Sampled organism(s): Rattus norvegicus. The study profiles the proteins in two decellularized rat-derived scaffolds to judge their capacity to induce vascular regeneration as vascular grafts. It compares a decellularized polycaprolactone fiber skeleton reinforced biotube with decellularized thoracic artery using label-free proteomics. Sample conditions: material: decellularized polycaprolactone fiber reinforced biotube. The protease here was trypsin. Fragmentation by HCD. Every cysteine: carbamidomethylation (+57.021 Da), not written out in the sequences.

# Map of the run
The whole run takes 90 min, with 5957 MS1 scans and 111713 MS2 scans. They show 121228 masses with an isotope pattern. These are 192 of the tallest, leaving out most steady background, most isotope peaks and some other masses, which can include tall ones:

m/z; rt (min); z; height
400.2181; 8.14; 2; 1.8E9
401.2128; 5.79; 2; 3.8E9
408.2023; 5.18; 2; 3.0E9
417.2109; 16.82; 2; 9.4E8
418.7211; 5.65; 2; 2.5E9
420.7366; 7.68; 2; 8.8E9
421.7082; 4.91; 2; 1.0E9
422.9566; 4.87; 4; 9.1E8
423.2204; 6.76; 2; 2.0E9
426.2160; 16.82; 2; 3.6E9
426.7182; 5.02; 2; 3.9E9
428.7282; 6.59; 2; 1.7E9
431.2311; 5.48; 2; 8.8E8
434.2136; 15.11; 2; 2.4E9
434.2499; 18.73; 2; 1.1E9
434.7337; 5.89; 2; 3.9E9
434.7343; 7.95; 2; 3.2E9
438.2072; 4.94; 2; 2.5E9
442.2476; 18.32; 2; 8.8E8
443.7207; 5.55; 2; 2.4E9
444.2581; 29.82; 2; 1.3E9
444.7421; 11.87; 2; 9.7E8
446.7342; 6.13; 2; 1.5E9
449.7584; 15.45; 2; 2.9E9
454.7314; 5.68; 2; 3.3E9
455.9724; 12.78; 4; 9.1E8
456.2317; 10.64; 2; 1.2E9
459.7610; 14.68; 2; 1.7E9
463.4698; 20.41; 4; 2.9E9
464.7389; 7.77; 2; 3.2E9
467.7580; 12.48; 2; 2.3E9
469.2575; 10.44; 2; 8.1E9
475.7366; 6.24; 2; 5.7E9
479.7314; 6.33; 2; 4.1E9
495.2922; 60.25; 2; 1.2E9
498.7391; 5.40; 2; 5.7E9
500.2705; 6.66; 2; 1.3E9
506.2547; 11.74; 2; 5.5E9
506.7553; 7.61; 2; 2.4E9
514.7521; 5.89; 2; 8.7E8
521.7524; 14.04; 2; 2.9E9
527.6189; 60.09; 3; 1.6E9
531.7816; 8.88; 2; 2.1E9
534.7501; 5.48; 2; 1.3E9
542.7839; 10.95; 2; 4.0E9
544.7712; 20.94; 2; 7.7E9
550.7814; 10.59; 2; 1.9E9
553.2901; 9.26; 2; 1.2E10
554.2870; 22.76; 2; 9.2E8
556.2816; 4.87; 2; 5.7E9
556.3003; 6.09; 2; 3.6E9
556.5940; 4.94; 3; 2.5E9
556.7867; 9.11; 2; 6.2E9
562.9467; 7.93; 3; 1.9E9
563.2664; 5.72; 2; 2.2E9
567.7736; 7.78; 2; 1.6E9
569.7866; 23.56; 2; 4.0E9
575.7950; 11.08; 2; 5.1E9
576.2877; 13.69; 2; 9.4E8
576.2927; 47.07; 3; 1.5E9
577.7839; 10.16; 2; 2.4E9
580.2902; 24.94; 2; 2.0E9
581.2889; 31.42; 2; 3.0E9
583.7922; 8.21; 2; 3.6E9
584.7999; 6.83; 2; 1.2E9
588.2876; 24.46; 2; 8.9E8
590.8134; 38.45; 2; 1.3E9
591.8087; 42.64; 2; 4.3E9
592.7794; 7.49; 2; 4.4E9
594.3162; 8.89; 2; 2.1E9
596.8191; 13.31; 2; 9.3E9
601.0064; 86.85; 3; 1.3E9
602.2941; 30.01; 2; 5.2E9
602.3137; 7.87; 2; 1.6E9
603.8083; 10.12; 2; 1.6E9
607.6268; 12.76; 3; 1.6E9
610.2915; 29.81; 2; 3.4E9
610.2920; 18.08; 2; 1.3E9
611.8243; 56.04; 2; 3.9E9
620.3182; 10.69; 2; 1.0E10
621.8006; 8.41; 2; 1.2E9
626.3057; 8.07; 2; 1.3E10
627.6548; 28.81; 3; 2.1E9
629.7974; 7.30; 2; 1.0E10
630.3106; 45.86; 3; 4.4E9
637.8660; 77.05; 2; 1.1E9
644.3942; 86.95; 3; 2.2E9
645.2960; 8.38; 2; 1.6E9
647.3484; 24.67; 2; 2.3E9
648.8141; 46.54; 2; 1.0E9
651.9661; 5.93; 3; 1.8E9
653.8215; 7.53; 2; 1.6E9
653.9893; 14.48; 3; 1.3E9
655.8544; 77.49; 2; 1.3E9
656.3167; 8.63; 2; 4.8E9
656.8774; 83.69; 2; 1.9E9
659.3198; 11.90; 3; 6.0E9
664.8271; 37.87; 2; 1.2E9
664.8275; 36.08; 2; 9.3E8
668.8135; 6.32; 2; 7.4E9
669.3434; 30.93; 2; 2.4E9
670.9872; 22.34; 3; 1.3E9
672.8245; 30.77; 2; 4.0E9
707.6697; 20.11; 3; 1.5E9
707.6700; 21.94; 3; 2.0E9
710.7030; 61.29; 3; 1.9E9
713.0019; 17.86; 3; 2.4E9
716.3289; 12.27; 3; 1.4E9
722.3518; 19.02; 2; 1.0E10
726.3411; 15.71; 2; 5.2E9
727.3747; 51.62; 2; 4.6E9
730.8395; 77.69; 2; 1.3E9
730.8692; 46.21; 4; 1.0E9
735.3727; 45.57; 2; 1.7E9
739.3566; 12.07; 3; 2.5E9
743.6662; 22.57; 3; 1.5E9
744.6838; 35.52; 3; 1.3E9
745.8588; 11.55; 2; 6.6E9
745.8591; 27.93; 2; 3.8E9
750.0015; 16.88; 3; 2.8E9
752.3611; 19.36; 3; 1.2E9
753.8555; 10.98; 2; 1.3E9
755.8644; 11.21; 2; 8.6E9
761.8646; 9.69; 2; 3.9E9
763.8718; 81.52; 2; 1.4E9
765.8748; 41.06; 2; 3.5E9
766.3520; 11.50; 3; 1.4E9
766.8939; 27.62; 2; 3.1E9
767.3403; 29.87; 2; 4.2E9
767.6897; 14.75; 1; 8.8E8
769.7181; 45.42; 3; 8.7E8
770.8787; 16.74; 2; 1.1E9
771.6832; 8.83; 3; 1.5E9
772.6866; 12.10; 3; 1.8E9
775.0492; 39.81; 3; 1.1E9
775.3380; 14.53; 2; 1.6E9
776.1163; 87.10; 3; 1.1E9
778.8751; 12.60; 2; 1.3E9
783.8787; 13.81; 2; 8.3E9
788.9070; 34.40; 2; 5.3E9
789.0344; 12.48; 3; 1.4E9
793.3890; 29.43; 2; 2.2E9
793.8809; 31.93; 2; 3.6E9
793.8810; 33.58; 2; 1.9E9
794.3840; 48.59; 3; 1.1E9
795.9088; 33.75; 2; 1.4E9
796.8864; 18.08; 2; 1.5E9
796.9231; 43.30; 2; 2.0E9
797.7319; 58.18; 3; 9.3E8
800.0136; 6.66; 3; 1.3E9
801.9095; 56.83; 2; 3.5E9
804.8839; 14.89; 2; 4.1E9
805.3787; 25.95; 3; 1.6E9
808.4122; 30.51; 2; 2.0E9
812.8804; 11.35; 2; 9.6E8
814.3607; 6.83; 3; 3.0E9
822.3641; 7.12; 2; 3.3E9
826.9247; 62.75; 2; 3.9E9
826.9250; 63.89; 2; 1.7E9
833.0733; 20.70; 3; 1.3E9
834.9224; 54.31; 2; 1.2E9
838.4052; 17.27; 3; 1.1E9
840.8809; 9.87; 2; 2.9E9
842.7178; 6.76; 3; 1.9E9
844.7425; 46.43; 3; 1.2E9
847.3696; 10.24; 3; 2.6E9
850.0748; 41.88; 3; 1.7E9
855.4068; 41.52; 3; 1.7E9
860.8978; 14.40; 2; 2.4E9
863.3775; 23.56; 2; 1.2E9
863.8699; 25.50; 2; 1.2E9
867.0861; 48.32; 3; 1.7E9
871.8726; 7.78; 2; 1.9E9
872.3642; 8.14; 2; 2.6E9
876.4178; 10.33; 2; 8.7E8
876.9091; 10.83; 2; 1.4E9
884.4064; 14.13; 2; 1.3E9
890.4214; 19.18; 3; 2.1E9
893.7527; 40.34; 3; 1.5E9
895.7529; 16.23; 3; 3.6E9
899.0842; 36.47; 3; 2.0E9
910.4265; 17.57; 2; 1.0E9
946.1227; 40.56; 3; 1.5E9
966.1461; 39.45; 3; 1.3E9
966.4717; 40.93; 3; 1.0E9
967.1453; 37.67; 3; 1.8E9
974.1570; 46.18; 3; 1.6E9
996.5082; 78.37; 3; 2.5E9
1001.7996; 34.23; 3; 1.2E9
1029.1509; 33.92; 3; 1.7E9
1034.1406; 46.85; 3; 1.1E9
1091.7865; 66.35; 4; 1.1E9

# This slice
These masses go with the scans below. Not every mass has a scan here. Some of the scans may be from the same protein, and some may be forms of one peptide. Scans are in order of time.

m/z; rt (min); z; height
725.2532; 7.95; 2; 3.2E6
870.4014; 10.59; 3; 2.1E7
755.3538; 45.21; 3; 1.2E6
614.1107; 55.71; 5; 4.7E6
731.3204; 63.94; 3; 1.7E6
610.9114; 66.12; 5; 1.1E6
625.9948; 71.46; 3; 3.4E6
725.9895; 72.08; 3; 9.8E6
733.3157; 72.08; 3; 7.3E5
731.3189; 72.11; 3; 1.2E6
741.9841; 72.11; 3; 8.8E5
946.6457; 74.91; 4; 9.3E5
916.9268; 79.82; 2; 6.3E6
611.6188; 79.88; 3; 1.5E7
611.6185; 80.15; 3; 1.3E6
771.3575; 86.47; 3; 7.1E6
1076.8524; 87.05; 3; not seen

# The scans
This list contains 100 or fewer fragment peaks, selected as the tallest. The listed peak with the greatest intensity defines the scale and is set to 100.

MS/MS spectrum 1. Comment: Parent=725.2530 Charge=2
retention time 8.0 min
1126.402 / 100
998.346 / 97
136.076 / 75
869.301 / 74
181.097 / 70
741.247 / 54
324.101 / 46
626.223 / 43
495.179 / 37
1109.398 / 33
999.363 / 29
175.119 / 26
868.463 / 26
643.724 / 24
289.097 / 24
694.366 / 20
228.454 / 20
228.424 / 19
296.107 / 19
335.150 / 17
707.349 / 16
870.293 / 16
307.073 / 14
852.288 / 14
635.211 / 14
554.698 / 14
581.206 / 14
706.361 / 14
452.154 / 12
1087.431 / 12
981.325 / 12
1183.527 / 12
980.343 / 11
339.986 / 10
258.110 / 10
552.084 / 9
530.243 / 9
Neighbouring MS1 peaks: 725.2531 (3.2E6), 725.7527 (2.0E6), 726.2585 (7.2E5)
Interpretation: YCQEQDMCCR (very high, 99%)
Fragment ions: 136.076 immonium Y; 175.119 y1; 258.110 int QE; 289.097 int CQ; 296.107 a2; 324.101 b2; 335.150 y2; 452.154 b3; 495.179 y3; 554.698 y8-H2O^2+; 581.206 b4; 626.223 y4; 635.211 y9-NH3^2+; 643.724 y9^2+; 741.247 y5; 852.288 y6-NH3; 869.301 y6; 980.343 y7-H2O; 981.325 y7-NH3; 998.346 y7; 1126.402 y8

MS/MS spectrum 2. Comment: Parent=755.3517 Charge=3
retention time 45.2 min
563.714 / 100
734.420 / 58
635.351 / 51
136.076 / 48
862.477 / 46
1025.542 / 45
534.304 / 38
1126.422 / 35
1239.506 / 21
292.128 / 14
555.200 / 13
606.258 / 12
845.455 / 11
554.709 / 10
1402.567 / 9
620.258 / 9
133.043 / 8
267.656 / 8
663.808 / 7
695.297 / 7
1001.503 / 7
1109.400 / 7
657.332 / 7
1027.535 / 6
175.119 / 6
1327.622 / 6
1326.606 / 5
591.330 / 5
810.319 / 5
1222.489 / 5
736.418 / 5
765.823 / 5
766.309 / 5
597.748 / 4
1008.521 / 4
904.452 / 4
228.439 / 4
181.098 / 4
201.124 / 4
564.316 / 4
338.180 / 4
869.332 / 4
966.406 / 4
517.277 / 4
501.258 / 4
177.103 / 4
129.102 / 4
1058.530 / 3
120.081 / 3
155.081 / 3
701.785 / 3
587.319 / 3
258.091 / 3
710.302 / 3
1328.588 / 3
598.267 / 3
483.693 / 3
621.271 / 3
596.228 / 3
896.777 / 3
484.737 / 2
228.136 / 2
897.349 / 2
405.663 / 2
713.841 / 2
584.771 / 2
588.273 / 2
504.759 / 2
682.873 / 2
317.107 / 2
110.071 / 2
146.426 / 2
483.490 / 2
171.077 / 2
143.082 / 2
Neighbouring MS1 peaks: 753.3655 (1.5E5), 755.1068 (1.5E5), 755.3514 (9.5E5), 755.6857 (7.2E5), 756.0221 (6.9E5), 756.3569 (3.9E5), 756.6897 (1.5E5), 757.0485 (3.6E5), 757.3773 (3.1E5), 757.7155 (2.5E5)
Interpretation: CPNSHVDSNDIYQVTPVYR (very high, 99%)
Fragment ions: 110.071 immonium H; 133.043 a1; 136.076 immonium Y; 175.119 y1; 201.124 int VT; 228.136 int QV; 258.091 b2; 267.656 y4^2+; 292.128 int YQ; 317.107 int DSN; 338.180 y2; 405.663 b7^2+; 504.759 y8-NH3^2+; 517.277 y4-NH3; 534.304 y4; 554.709 b10-H2O^2+; 555.200 b10-NH3^2+; 563.714 b10^2+; 596.228 b5; 620.258 b11^2+; 635.351 y5; 695.297 b6; 701.785 b12^2+; 734.420 y6; 765.823 b13^2+; 810.319 b7; 845.455 y7-NH3; 862.477 y7; 897.349 b8; 1008.521 y8-NH3; 1025.542 y8; 1109.400 b10-NH3; 1126.422 b10; 1222.489 b11-NH3; 1239.506 b11; 1402.567 b12

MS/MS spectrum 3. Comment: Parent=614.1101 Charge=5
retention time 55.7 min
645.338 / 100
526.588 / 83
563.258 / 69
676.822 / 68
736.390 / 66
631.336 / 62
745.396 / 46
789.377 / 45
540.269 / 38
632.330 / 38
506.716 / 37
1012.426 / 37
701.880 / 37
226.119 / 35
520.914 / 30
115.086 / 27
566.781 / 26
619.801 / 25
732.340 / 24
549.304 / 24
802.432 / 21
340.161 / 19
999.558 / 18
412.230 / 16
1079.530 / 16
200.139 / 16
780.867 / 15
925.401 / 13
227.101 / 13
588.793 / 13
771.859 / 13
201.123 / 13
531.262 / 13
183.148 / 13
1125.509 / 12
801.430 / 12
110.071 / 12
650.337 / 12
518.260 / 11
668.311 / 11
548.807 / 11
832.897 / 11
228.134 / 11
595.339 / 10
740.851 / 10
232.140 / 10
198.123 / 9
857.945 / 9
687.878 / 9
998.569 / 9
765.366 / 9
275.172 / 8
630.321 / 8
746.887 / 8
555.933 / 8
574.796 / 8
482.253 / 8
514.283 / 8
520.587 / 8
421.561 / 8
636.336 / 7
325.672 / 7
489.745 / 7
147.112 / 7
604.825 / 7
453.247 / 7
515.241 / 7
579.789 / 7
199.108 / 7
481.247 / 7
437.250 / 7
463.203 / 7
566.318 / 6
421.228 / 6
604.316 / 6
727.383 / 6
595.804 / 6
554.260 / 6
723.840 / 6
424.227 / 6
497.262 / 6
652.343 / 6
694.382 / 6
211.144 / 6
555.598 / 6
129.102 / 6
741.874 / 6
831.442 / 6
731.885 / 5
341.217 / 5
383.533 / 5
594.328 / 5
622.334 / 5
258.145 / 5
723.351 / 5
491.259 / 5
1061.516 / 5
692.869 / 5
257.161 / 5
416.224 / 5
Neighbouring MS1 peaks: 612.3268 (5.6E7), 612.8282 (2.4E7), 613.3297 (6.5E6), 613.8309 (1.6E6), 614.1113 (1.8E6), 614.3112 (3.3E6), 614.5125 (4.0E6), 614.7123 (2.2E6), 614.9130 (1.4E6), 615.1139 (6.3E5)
Interpretation: VSIHSLGHM[+15.9949]TPILSPQNLLSCDTHHQK (very high, 99%)
Fragment ions: 110.071 immonium H; 129.102 y1-H2O; 147.112 y1; 183.148 int PI-CO; 198.123 int PQ-CO; 199.108 int TP; 200.139 int NL-CO; 201.123 int SI; 211.144 int PI; 226.119 int PQ; 228.134 int NL; 257.161 y2-H2O; 258.145 y2-NH3; 275.172 y2; 325.672 y5^2+; 340.161 int PQN; 341.217 int NLL; 412.230 y3; 416.224 b8^2+; 437.250 b4; 453.247 int PQNL; 463.203 y7^2+; 489.745 b9^2+; 497.262 b14^3+; 506.716 y8^2+; 526.588 y13^3+; 531.262 b10-H2O^2+; 540.269 b10^2+; 555.598 y14^3+; 555.933 y14^3+ 13C; 563.258 y9^2+; 579.789 b11-H2O^2+; 588.793 b11^2+; 619.801 y10^2+; 632.330 y5-H2O; 636.336 b12-H2O^2+; 645.338 b12^2+; 650.337 y5; 668.311 y11-NH3^2+; 676.822 y11^2+; 692.869 b13-H2O^2+; 694.382 b7; 701.880 b13^2+; 732.340 y12-NH3^2+; 736.390 b14-H2O^2+; 740.851 y12^2+; 745.396 b14^2+; 765.366 y6; 780.867 y13-NH3^2+; 789.377 y13^2+; 831.442 b8; 832.897 y14^2+; 857.945 b16^2+; 925.401 y7; 1012.426 y8; 1061.516 b10-H2O; 1079.530 b10; 1125.509 y9

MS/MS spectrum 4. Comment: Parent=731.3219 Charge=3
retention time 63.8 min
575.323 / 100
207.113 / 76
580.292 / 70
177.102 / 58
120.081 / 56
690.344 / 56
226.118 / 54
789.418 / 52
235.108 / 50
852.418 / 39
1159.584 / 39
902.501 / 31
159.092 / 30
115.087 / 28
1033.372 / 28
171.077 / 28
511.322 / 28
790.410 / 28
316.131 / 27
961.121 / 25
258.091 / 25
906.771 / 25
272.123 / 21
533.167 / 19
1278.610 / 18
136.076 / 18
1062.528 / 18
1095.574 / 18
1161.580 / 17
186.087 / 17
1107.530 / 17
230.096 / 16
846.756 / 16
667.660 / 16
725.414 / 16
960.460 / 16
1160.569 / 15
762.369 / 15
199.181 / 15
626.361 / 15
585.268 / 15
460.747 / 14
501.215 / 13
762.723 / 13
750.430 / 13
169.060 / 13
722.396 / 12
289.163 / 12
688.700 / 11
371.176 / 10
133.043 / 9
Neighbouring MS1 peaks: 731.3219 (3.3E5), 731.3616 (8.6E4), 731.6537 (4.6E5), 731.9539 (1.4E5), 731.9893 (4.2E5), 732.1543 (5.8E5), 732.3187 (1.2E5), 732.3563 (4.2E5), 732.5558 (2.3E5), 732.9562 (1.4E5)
Interpretation: GQWECDQEPCLVDPAM[+15.9949]IK (high, 90%)
Fragment ions: 133.043 immonium C(cam); 159.092 immonium W; 169.060 b2-NH3; 186.087 b2; 316.131 int PAM[+15.9949]; 371.176 int PCL; 501.215 b4; 511.322 y5-CH4SO; 533.167 int ECDQ; 575.323 y5; 580.292 y10^2+; 585.268 int PCLVD; 690.344 y6; 725.414 y7-CH4SO; 789.418 y7; 902.501 y8; 1033.372 b8; 1062.528 y9; 1159.584 y10

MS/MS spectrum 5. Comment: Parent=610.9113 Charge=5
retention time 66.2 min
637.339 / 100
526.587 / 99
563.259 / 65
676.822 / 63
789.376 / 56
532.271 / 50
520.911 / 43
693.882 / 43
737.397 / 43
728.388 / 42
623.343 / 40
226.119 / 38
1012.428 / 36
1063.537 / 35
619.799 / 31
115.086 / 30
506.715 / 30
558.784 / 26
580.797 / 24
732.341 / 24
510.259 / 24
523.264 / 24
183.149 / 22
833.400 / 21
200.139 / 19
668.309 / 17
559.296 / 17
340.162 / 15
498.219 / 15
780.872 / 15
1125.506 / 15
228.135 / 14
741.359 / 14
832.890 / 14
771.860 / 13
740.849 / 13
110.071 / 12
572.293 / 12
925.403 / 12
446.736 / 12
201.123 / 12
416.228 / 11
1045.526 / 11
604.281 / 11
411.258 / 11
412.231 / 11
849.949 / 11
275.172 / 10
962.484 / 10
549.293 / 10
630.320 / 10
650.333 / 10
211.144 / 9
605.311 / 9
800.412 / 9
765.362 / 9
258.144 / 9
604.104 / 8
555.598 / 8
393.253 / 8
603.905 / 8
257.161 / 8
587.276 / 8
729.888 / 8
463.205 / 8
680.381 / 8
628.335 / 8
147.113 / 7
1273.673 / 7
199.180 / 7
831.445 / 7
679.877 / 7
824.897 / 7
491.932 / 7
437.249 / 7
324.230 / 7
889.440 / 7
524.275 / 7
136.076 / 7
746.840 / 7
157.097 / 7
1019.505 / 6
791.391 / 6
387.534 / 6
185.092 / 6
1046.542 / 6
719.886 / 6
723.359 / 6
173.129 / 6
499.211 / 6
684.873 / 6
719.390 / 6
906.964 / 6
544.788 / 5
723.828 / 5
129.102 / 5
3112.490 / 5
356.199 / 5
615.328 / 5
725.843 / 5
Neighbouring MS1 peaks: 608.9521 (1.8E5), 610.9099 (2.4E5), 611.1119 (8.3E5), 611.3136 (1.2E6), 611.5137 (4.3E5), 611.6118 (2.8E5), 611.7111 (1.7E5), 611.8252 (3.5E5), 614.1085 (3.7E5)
Compared with scan 3, this peptide measures about 15.99 Da lighter. Recurring here: that scan's y9^2+, y10^2+, y11^2+, y12^2+, y13^2+, y13^3+, y14^2+ and y14^3+. Moved by the same mass, divided by the ion's charge: scan 3's b10 to 1063.537, b10^2+ to 532.271, b11^2+ to 580.797, b12^2+ to 637.339, b13^2+ to 693.882.
Interpretation: VSIHSLGHMTPILSPQNLLSCDTHHQK (very high, 99%)
Fragment ions: 110.071 immonium H; 129.102 y1-H2O; 147.113 y1; 157.097 int SP-CO; 173.129 int SI-CO; 183.149 int PI-CO; 185.092 int SP; 200.139 int NL-CO; 201.123 int SI; 211.144 int PI; 226.119 int PQ; 228.135 int NL; 257.161 y2-H2O; 258.144 y2-NH3; 275.172 y2; 324.230 int PIL; 340.162 int PQN; 387.534 b11^3+; 411.258 int PILS; 412.231 y3; 416.228 b8^2+; 437.249 b4; 463.205 y7^2+; 491.932 b14^3+; 506.715 y8^2+; 523.264 b10-H2O^2+; 524.275 b5; 526.587 y13^3+; 532.271 b10^2+; 549.293 y4; 555.598 y14^3+; 563.259 y9^2+; 580.797 b11^2+; 619.799 y10^2+; 628.335 b12-H2O^2+; 637.339 b12^2+; 650.333 y5; 668.309 y11-NH3^2+; 676.822 y11^2+; 680.381 b19^3+; 684.873 b13-H2O^2+; 693.882 b13^2+; 728.388 b14-H2O^2+; 732.341 y12-NH3^2+; 737.397 b14^2+; 740.849 y12^2+; 765.362 y6; 780.872 y13-NH3^2+; 789.376 y13^2+; 831.445 b8; 832.890 y14^2+; 849.949 b16^2+; 889.440 y15^2+; 906.964 b17^2+; 925.403 y7; 962.484 b9; 1012.428 y8; 1045.526 b10-H2O; 1063.537 b10; 1125.506 y9; 1273.673 b12

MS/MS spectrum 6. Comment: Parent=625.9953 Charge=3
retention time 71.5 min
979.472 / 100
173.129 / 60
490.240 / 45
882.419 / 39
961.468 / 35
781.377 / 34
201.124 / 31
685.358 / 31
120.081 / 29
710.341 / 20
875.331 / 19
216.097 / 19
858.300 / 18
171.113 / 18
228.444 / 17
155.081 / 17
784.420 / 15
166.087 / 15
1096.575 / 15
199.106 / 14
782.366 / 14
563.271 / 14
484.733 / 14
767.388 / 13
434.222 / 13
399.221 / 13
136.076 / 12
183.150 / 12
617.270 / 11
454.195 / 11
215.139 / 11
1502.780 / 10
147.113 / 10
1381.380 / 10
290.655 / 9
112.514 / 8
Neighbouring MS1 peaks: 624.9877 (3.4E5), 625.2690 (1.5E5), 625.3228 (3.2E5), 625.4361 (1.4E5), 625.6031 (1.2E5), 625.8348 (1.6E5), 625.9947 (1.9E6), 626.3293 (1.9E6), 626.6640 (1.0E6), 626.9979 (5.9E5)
Interpretation: TVLGQGEVLPTAFEASEK (very high, 99%)
Fragment ions: 120.081 immonium F; 147.113 y1; 171.113 int LG; 173.129 a2; 199.106 int PT; 201.124 b2; 399.221 int GEVL; 434.222 y4; 490.240 y9^2+; 563.271 y5; 685.358 b7; 710.341 y6; 767.388 b8-NH3; 781.377 y7; 784.420 b8; 882.419 y8; 961.468 y9-H2O; 979.472 y9

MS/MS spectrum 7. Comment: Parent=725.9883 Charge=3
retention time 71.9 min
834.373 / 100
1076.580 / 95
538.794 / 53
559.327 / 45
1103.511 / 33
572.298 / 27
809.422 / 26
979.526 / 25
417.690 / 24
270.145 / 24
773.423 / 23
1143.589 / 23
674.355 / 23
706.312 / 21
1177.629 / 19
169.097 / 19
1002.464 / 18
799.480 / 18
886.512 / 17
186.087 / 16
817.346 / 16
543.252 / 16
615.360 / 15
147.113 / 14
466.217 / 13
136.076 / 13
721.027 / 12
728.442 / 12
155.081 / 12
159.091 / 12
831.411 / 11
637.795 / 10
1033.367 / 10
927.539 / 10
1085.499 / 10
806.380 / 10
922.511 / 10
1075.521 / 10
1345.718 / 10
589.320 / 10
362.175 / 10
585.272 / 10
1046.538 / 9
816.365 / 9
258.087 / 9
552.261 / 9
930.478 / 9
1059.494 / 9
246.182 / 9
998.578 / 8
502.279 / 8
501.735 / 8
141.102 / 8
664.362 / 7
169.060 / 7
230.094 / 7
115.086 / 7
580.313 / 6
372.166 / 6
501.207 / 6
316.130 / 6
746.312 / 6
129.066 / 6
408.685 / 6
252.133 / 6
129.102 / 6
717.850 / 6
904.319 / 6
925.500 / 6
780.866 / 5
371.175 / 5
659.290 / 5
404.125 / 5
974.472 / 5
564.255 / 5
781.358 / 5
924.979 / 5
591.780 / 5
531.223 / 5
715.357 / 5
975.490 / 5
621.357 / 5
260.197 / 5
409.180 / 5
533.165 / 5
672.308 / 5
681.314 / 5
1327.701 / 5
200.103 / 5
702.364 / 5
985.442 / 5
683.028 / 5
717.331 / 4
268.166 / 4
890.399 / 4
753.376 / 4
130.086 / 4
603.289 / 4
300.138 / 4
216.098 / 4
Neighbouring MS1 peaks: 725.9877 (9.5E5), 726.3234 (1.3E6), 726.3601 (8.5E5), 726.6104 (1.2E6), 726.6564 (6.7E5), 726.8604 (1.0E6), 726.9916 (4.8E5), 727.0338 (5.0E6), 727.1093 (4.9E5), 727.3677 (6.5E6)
Against scan 4, this peptide measures about 16.00 Da lighter. Recurring here: that scan's b2, b4 and b8. Shifted by that mass: scan 4's y5 to 559.327, y6 to 674.355, y7 to 773.423, y8 to 886.512, y9 to 1046.538.
Interpretation: GQWECDQEPCLVDPAMIK (very high, 99%)
Fragment ions: 129.102 y1-H2O; 130.086 y1-NH3; 147.113 y1; 159.091 immonium W; 169.060 b2-NH3; 186.087 b2; 260.197 y2; 300.138 int PAM; 371.175 int PCL; 372.166 b3; 404.125 int CDQ; 501.207 b4; 533.165 int ECDQ; 559.327 y5; 572.298 y10^2+; 585.272 int PCLVD; 674.355 y6; 773.423 y7; 886.512 y8; 904.319 b7; 1033.367 b8; 1046.538 y9; 1143.589 y10

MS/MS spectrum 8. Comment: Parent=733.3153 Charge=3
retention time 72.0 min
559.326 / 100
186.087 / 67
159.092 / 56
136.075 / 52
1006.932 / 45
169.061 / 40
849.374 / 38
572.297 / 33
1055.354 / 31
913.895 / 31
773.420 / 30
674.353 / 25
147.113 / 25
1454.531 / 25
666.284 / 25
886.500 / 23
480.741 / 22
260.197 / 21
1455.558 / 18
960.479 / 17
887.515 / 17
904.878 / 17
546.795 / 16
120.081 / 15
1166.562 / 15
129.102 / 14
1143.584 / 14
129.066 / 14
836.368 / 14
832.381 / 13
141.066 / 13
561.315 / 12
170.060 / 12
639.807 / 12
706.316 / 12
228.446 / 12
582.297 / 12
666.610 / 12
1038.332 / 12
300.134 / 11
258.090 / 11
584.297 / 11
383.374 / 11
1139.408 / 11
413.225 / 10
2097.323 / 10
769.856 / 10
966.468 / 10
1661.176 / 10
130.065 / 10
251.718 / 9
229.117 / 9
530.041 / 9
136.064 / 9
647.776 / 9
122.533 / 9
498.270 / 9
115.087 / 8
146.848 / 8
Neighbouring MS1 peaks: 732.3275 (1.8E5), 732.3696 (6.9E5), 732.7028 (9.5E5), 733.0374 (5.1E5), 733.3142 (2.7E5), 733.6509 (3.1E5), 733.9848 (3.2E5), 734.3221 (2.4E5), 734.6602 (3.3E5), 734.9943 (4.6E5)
Against scan 7, this peptide measures about 21.98 Da heavier. Recurring here: scan 7's y1, y2, y5, y6, y7, y8, y10 and y10^2+. Moved by the same mass: scan 7's b8 to 1055.354.
Interpretation: GQWECDQEPCLVDPAMIK plus a sodium ion in place of a proton (+21.982 Da), site not determined (high, 90%)
Fragment ions: 129.102 y1-H2O; 147.113 y1; 159.092 immonium W; 169.061 b2-NH3; 186.087 b2; 258.090 int PC; 260.197 y2; 559.326 y5; 572.297 y10^2+; 674.353 y6; 773.420 y7; 849.374 y14^2+; 886.500 y8; 904.878 y15-H2O^2+; 913.895 y15^2+; 1006.932 y16^2+; 1038.332 b8-NH3; 1055.354 b8; 1143.584 y10

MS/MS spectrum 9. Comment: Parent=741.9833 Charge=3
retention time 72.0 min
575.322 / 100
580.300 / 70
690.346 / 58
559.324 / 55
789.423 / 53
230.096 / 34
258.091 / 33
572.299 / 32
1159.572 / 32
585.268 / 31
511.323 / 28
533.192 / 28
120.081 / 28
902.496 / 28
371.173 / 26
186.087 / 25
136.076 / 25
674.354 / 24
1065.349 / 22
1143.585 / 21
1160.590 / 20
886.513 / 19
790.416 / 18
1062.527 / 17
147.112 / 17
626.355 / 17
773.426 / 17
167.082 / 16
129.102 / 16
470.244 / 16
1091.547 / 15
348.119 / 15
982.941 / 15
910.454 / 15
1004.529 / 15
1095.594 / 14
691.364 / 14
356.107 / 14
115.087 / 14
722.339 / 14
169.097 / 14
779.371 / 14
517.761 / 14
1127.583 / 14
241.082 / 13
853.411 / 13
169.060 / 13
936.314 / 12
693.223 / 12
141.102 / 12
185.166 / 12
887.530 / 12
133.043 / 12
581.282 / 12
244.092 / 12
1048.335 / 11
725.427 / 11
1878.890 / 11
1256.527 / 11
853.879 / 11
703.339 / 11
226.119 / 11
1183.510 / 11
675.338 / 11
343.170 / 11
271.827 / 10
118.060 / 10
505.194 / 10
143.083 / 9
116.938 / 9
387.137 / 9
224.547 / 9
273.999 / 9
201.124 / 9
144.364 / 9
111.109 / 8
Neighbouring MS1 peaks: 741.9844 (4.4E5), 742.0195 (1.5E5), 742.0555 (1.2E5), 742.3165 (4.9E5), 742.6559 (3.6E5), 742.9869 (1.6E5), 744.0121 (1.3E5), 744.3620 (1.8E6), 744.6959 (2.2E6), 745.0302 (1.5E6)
Relative to scan 4, the neutral mass is about 31.98 Da heavier. Shared peaks include that scan's b2, y5, y6, y7, y8, y9, y10 and y10^2+. Moved by the same mass: that scan's b4 to 533.192, b8 to 1065.349.
Interpretation: GQW[+31.9898]ECDQEPCLVDPAM[+15.9949]IK (moderate, 70%); alternatively GQW[+31.9898]ECDQEPCLVDP[+15.9949]AMIK (very low, 20%)
Fragment ions for the leading candidate: 129.102 y1-H2O; 133.043 immonium C(cam); 147.112 y1; 169.060 b2-NH3; 186.087 b2; 371.173 int PCL; 387.137 b3-NH3; 470.244 int PCLV; 511.323 y5-CH4SO; 533.192 b4; 575.322 y5; 580.300 y10^2+; 585.268 int PCLVD; 690.346 y6; 693.223 b5; 789.423 y7; 902.496 y8; 936.314 b7; 1048.335 b8-NH3; 1062.527 y9; 1065.349 b8; 1159.572 y10

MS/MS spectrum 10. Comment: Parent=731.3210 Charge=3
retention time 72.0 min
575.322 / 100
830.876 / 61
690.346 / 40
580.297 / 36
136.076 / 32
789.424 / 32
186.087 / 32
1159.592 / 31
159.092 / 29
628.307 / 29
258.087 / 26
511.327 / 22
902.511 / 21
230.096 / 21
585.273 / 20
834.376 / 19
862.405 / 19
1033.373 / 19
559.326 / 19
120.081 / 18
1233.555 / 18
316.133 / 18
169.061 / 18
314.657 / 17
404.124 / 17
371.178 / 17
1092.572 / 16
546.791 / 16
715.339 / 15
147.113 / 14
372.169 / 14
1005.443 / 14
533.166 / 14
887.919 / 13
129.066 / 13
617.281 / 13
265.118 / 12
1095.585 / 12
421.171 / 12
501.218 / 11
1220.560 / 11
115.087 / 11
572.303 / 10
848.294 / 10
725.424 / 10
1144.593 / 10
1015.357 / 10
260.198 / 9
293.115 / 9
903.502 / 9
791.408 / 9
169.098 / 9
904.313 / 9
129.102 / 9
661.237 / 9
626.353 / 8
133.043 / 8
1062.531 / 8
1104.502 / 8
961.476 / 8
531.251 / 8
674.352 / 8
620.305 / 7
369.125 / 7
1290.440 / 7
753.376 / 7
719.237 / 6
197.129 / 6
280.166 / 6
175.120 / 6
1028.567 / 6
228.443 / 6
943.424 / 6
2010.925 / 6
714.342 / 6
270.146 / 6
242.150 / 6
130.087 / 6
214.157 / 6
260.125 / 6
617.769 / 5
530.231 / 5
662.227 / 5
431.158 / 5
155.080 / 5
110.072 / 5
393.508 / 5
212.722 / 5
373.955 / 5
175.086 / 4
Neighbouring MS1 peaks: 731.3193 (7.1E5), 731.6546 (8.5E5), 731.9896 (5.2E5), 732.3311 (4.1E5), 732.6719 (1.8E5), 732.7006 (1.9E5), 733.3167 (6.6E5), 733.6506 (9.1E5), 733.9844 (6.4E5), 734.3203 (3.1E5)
The same precursor as scan 4, but 8 min later. Recurring here: that scan's b8, y5, y6, y7, y8, y9, y10 and y10^2+.
Interpretation: GQWECDQEPCLVDPAM[+15.9949]IK (very high, 99%)
Fragment ions: 129.102 y1-H2O; 130.087 y1-NH3; 133.043 immonium C(cam); 147.113 y1; 159.092 immonium W; 169.061 b2-NH3; 186.087 b2; 260.198 y2; 316.133 int PAM[+15.9949]; 371.178 int PCL; 372.169 b3; 404.124 int CDQ; 431.158 int DPAM[+15.9949]; 501.218 b4; 511.327 y5-CH4SO; 533.166 int ECDQ; 575.322 y5; 580.297 y10^2+; 585.273 int PCLVD; 626.353 y6-CH4SO; 661.237 b5; 690.346 y6; 725.424 y7-CH4SO; 789.424 y7; 902.511 y8; 904.313 b7; 1015.357 b8-H2O; 1033.373 b8; 1062.531 y9; 1095.585 y10-CH4SO; 1159.592 y10; 1290.440 b10

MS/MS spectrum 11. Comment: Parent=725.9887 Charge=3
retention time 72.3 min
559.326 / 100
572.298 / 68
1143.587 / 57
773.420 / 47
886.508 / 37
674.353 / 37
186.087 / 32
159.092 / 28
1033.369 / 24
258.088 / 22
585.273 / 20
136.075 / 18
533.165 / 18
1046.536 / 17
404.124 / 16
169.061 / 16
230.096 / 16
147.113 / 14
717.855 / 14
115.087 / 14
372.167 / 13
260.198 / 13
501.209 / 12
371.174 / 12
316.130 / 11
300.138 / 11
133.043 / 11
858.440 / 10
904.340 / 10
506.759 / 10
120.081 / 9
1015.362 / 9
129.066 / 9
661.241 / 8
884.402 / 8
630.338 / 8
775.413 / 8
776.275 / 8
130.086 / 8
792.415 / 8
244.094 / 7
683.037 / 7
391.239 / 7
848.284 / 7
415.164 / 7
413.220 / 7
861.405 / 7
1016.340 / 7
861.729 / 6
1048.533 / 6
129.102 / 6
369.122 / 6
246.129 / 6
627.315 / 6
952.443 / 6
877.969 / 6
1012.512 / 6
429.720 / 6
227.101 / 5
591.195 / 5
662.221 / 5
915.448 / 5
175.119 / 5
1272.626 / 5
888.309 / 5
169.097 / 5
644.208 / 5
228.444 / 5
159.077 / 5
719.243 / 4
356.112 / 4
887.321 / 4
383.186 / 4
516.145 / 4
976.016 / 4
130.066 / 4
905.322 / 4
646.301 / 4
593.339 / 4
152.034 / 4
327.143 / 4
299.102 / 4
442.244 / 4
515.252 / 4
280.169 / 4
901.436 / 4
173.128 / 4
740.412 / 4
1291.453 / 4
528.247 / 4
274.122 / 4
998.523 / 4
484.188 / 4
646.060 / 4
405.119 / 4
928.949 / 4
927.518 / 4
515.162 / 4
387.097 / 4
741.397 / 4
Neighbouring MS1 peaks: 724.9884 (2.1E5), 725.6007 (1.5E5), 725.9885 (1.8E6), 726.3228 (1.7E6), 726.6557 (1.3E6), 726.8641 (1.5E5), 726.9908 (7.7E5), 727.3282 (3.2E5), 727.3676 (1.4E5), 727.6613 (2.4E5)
The same precursor as scan 7 and at about the same time. Recurring here: that scan's y2, y5, y6, y7, y8, y9, y10 and y10^2+.
Interpretation: GQWECDQEPCLVDPAMIK (very high, 99%)
Fragment ions: 129.102 y1-H2O; 130.086 y1-NH3; 133.043 immonium C(cam); 147.113 y1; 159.092 immonium W; 169.061 b2-NH3; 169.097 int PA; 186.087 b2; 227.101 int EP; 230.096 int PC-CO; 244.094 int DQ; 246.129 int CL-CO; 258.088 int PC; 260.198 y2; 274.122 int CL; 280.169 y5^2+; 300.138 int PAM; 316.130 int WE; 371.174 int PCL; 372.167 b3; 391.239 y3; 404.124 int CDQ; 413.220 int PAMI; 415.164 int DPAM; 484.188 b4-NH3; 501.209 b4; 533.165 int ECDQ; 559.326 y5; 572.298 y10^2+; 585.273 int PCLVD; 644.208 b5-NH3; 661.241 b5; 674.353 y6; 773.420 y7; 776.275 b6; 886.508 y8; 1015.362 b8-H2O; 1016.340 b8-NH3; 1033.369 b8; 1046.536 y9; 1143.587 y10; 1272.626 y11

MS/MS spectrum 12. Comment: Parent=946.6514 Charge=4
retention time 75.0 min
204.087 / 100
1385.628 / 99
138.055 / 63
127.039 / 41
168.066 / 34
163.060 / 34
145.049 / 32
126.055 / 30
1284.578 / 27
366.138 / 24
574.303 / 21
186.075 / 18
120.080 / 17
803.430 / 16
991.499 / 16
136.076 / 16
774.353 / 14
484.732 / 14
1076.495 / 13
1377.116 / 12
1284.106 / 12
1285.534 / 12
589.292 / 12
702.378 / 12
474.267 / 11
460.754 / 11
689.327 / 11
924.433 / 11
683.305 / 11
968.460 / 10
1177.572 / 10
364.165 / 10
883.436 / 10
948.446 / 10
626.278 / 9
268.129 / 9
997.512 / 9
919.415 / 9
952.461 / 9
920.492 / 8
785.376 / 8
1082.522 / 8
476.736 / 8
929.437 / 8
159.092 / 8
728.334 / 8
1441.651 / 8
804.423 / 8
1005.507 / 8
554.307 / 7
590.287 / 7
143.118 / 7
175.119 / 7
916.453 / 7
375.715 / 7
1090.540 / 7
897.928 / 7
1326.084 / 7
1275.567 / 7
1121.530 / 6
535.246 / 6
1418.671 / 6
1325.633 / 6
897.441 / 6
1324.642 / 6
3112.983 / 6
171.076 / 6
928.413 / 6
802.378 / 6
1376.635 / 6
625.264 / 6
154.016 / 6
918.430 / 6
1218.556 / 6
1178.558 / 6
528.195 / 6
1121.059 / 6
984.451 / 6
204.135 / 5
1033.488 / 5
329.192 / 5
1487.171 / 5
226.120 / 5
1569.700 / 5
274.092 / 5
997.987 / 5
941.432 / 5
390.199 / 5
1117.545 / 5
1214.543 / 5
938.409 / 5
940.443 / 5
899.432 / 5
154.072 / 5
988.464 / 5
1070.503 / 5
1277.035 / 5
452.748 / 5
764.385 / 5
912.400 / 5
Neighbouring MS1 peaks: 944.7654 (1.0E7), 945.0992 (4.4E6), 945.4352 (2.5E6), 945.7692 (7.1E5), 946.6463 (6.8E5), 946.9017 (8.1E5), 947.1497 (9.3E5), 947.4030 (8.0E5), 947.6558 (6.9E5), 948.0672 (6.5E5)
Interpretation: GNYGWQAGNHSAFWGMTLDEGIR carrying about 1216 Da of N-glycan of unsettled composition (high, 90%)
Fragment ions: 120.080 immonium F; 136.076 immonium Y; 138.055 HexNAc fragment oxonium; 159.092 immonium W; 168.066 HexNAc-2H2O oxonium; 175.119 y1; 186.075 HexNAc-H2O oxonium; 204.087 HexNAc oxonium; 366.138 HexHexNAc oxonium; 474.267 y4; 528.195 Hex2HexNAc oxonium; 589.292 y5; 689.327 y12-H2O^2+; 702.378 y6; 803.430 y7; 916.453 y8-H2O; 991.499 y9; 1177.572 y10; 1324.642 y11; 1385.628 Y1^2+; 1487.171 Y2^2+

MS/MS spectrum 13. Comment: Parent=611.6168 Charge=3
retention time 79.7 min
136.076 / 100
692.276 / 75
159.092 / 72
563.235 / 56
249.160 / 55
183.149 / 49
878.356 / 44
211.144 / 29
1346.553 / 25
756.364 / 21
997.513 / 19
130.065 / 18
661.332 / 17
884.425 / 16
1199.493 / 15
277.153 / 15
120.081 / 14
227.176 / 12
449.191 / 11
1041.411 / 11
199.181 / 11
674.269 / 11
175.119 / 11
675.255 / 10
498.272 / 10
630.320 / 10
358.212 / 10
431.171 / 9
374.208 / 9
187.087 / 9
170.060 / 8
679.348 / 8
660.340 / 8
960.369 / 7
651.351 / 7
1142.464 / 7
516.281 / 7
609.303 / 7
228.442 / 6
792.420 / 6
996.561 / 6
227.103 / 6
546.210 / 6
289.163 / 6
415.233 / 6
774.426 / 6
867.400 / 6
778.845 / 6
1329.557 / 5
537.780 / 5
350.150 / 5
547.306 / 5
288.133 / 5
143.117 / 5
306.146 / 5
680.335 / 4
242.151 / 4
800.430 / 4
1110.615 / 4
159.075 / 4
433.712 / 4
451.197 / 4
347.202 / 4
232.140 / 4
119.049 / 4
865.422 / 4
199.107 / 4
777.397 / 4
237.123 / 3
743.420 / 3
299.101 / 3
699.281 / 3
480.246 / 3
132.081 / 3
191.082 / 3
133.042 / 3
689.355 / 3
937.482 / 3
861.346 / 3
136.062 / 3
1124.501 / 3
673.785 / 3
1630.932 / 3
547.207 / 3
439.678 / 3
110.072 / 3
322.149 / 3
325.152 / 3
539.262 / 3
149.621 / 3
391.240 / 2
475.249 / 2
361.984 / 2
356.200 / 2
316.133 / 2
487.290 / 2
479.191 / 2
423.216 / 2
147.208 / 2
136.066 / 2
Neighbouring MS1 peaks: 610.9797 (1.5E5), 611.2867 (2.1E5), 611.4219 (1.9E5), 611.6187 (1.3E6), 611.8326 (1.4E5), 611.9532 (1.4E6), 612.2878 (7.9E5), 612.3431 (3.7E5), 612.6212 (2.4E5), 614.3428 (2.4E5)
Interpretation: IYPIFGTYWENCNR (very high, 99%)
Fragment ions: 120.081 immonium F; 133.042 immonium C(cam); 136.076 immonium Y; 159.075 int GT; 159.092 immonium W; 175.119 y1; 183.149 int PI-CO; 211.144 int PI; 249.160 a2; 277.153 b2; 288.133 int FGT-H2O; 289.163 y2; 306.146 int FGT; 350.150 int YW; 356.200 b3-H2O; 358.212 int PIF; 374.208 b3; 415.233 int PIFG; 431.171 y6-NH3^2+; 439.678 y6^2+; 449.191 y3; 451.197 int TYW; 479.191 int YWE; 487.290 b4; 516.281 int PIFGT; 546.210 y4-NH3; 563.235 y4; 673.785 y10^2+; 674.269 y5-H2O; 675.255 y5-NH3; 692.276 y5; 774.426 b7-H2O; 778.845 y12^2+; 792.420 b7; 861.346 y6-NH3; 878.356 y6; 937.482 b8-H2O; 1041.411 y7; 1142.464 y8; 1199.493 y9; 1329.557 y10-NH3; 1346.553 y10

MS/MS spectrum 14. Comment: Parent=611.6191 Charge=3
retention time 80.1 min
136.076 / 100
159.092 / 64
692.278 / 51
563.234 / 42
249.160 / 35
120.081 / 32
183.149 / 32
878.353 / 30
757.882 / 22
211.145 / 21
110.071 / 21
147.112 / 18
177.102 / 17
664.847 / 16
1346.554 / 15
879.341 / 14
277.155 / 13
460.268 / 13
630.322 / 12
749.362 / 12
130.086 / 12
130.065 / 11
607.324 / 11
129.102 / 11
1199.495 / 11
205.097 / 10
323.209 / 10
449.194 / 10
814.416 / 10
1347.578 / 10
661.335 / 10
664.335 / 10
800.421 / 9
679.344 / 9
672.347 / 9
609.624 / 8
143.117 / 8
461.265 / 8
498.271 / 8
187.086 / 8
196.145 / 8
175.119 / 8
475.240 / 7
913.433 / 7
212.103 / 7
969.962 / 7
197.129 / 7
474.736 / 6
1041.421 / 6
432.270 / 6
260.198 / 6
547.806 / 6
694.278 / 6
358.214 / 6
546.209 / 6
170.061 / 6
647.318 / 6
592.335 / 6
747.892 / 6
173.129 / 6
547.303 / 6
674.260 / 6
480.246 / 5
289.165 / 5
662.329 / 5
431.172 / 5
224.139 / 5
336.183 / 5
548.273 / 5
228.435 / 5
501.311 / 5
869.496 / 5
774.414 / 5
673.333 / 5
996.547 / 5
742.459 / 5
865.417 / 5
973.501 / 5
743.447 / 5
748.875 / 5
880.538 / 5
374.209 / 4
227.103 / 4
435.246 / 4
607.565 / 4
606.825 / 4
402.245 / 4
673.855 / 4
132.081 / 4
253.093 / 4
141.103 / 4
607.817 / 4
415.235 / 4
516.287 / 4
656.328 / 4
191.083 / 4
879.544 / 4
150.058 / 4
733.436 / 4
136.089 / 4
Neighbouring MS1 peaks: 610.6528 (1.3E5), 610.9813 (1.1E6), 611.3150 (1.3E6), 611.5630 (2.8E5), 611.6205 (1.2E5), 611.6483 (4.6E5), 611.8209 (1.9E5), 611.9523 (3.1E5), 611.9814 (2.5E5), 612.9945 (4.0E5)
The same precursor as scan 13 and at about the same time. The peaks in common include that scan's y2, y3, y4, y5, y6, y7, y9 and y10.
Interpretation: IYPIFGTYWENCNR (very high, 99%)
Fragment ions: 120.081 immonium F; 136.076 immonium Y; 159.092 immonium W; 175.119 y1; 177.102 int FG-CO; 183.149 int PI-CO; 205.097 int FG; 211.145 int PI; 249.160 a2; 277.155 b2; 289.165 y2; 358.214 int PIF; 374.209 b3; 415.235 int PIFG; 431.172 y6-NH3^2+; 449.194 y3; 546.209 y4-NH3; 563.234 y4; 674.260 y5-H2O; 679.344 int PIFGTY; 692.278 y5; 774.414 b7-H2O; 878.353 y6; 1041.421 y7; 1199.495 y9; 1346.554 y10

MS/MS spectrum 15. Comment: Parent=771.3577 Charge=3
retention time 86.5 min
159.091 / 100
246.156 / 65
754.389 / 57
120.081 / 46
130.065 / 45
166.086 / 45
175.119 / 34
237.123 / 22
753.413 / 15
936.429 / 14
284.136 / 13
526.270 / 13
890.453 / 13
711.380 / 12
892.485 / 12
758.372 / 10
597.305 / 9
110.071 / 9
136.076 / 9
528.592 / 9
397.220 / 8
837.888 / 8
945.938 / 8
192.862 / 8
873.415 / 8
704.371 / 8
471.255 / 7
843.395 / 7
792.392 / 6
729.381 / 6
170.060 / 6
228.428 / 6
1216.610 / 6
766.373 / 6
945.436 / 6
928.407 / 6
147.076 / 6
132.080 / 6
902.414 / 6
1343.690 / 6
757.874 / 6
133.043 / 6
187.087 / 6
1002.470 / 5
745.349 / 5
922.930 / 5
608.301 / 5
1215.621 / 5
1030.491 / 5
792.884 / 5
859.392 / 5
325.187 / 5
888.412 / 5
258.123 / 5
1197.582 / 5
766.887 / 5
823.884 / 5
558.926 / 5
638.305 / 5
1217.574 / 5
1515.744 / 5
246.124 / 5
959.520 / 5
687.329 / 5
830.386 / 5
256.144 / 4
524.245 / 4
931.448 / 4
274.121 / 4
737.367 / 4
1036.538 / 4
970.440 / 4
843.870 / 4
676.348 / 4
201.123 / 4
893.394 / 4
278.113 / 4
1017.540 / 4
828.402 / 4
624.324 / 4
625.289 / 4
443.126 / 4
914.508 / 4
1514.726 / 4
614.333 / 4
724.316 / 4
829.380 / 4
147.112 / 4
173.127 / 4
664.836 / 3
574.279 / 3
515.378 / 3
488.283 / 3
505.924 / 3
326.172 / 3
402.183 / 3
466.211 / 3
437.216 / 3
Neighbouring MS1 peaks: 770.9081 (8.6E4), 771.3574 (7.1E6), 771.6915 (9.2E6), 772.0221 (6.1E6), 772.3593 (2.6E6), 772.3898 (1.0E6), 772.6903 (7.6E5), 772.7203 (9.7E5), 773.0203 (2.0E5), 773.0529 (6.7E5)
Interpretation: WPNLIHEPLDQGNCAGSWAF (very high, 99%)
Fragment ions: 110.071 immonium H; 120.081 immonium F; 133.043 immonium C(cam); 159.091 immonium W; 166.086 y1; 237.123 y2; 256.144 a2; 284.136 b2; 325.187 int PNL; 326.172 int PLD; 437.216 b7-NH3^2+; 608.301 b10^2+; 638.305 y6; 704.371 int PNLIHE; 757.874 b13^2+; 758.372 b13^2+ 13C; 829.380 b14-NH3^2+; 837.888 b14^2+; 873.415 b15^2+; 890.453 b7; 893.394 b16-NH3^2+; 936.429 b17-H2O^2+; 945.436 b17^2+; 945.938 b17^2+ 13C; 1197.582 b10-H2O; 1215.621 b10; 1343.690 b11; 1514.726 b13

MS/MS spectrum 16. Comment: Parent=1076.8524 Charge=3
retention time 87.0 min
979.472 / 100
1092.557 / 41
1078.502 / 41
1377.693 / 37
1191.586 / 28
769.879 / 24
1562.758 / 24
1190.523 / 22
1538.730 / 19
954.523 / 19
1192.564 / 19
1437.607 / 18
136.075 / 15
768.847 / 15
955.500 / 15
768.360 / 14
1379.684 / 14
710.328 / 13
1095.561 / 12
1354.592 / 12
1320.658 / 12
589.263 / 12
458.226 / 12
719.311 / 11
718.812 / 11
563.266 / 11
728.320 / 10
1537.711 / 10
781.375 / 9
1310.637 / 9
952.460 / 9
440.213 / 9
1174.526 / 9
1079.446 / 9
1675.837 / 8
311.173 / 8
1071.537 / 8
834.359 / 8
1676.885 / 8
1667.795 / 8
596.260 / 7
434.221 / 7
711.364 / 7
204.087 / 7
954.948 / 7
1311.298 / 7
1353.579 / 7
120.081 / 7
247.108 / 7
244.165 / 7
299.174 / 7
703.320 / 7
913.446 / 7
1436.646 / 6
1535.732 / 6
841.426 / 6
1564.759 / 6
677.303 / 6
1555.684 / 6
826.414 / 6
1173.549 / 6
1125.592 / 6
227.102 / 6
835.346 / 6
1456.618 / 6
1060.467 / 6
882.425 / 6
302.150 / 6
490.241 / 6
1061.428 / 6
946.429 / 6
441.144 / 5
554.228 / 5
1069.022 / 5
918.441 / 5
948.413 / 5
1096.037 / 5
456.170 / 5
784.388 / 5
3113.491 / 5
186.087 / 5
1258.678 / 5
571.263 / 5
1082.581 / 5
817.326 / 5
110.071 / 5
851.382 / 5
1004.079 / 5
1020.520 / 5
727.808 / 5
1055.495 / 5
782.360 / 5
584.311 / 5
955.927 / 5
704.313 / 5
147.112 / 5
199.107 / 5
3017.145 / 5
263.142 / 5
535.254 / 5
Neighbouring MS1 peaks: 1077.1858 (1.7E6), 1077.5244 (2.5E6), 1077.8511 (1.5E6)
Relative to scan 6, this peptide measures about 1352.57 Da heavier. Recurring here: scan 6's y1, y4, y5, y6, y7, y8, y9 and y9^2+.
Interpretation: PSSSVMNMNEIYTVLGQGEVLPTAFEASEK (very high, 99%)
Fragment ions: 120.081 immonium F; 136.075 immonium Y; 147.112 y1; 186.087 int GQ; 199.107 int PT; 434.221 y4; 440.213 b5-H2O; 458.226 b5; 490.241 y9^2+; 563.266 y5; 571.263 b6-H2O; 589.263 b6; 703.320 b7; 710.328 y6; 781.375 y7; 817.326 b8-NH3; 834.359 b8; 882.425 y8; 979.472 y9; 1092.557 y10; 1190.523 b11; 1320.658 y12; 1353.579 b12; 1377.693 y13; 1436.646 b13-H2O; 1437.607 b13-NH3; 1562.758 y15; 1675.837 y16; 3113.491 y29-H2O

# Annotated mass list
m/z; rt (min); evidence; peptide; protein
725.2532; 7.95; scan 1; YCQEQDMCCR; Tinagl1
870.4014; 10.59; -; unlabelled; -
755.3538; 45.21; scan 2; CPNSHVDSNDIYQVTPVYR; a variant or close relative of Tinagl1
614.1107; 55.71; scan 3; VSIHSLGHM[+15.9949]TPILSPQNLLSCDTHHQK; Tinagl1
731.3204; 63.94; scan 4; GQWECDQEPCLVDPAM[+15.9949]IK; Tinagl1
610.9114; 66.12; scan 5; VSIHSLGHMTPILSPQNLLSCDTHHQK; Tinagl1
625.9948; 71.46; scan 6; TVLGQGEVLPTAFEASEK; Tinagl1
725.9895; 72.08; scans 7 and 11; GQWECDQEPCLVDPAMIK; Tinagl1
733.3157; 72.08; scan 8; GQWECDQEPCLVDPAMIK and a sodium ion in place of a proton (+21.982 Da), position not fixed by the fragments; Tinagl1
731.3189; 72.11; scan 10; GQWECDQEPCLVDPAM[+15.9949]IK; Tinagl1
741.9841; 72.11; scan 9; GQW[+31.9898]ECDQEPCLVDPAM[+15.9949]IK (site uncertain); Tinagl1
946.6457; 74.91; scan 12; GNYGWQAGNHSAFWGMTLDEGIR with an N-glycan of about 1216 Da, composition not settled; Tinagl1
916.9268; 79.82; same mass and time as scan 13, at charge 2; IYPIFGTYWENCNR; Tinagl1
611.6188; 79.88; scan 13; IYPIFGTYWENCNR; Tinagl1
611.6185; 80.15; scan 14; IYPIFGTYWENCNR; Tinagl1
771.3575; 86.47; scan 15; WPNLIHEPLDQGNCAGSWAF; Tinagl1
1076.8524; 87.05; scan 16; PSSSVMNMNEIYTVLGQGEVLPTAFEASEK; Tinagl1

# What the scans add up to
- Scans 1, 2, 3, 4, 5, 6, 7, 8, 9, 10, 11, 12, 13, 14, 15 and 16: 9 peptides of Tubulointerstitial nephritis antigen-like (Tinagl1, Q9EQT5) or of its close relatives.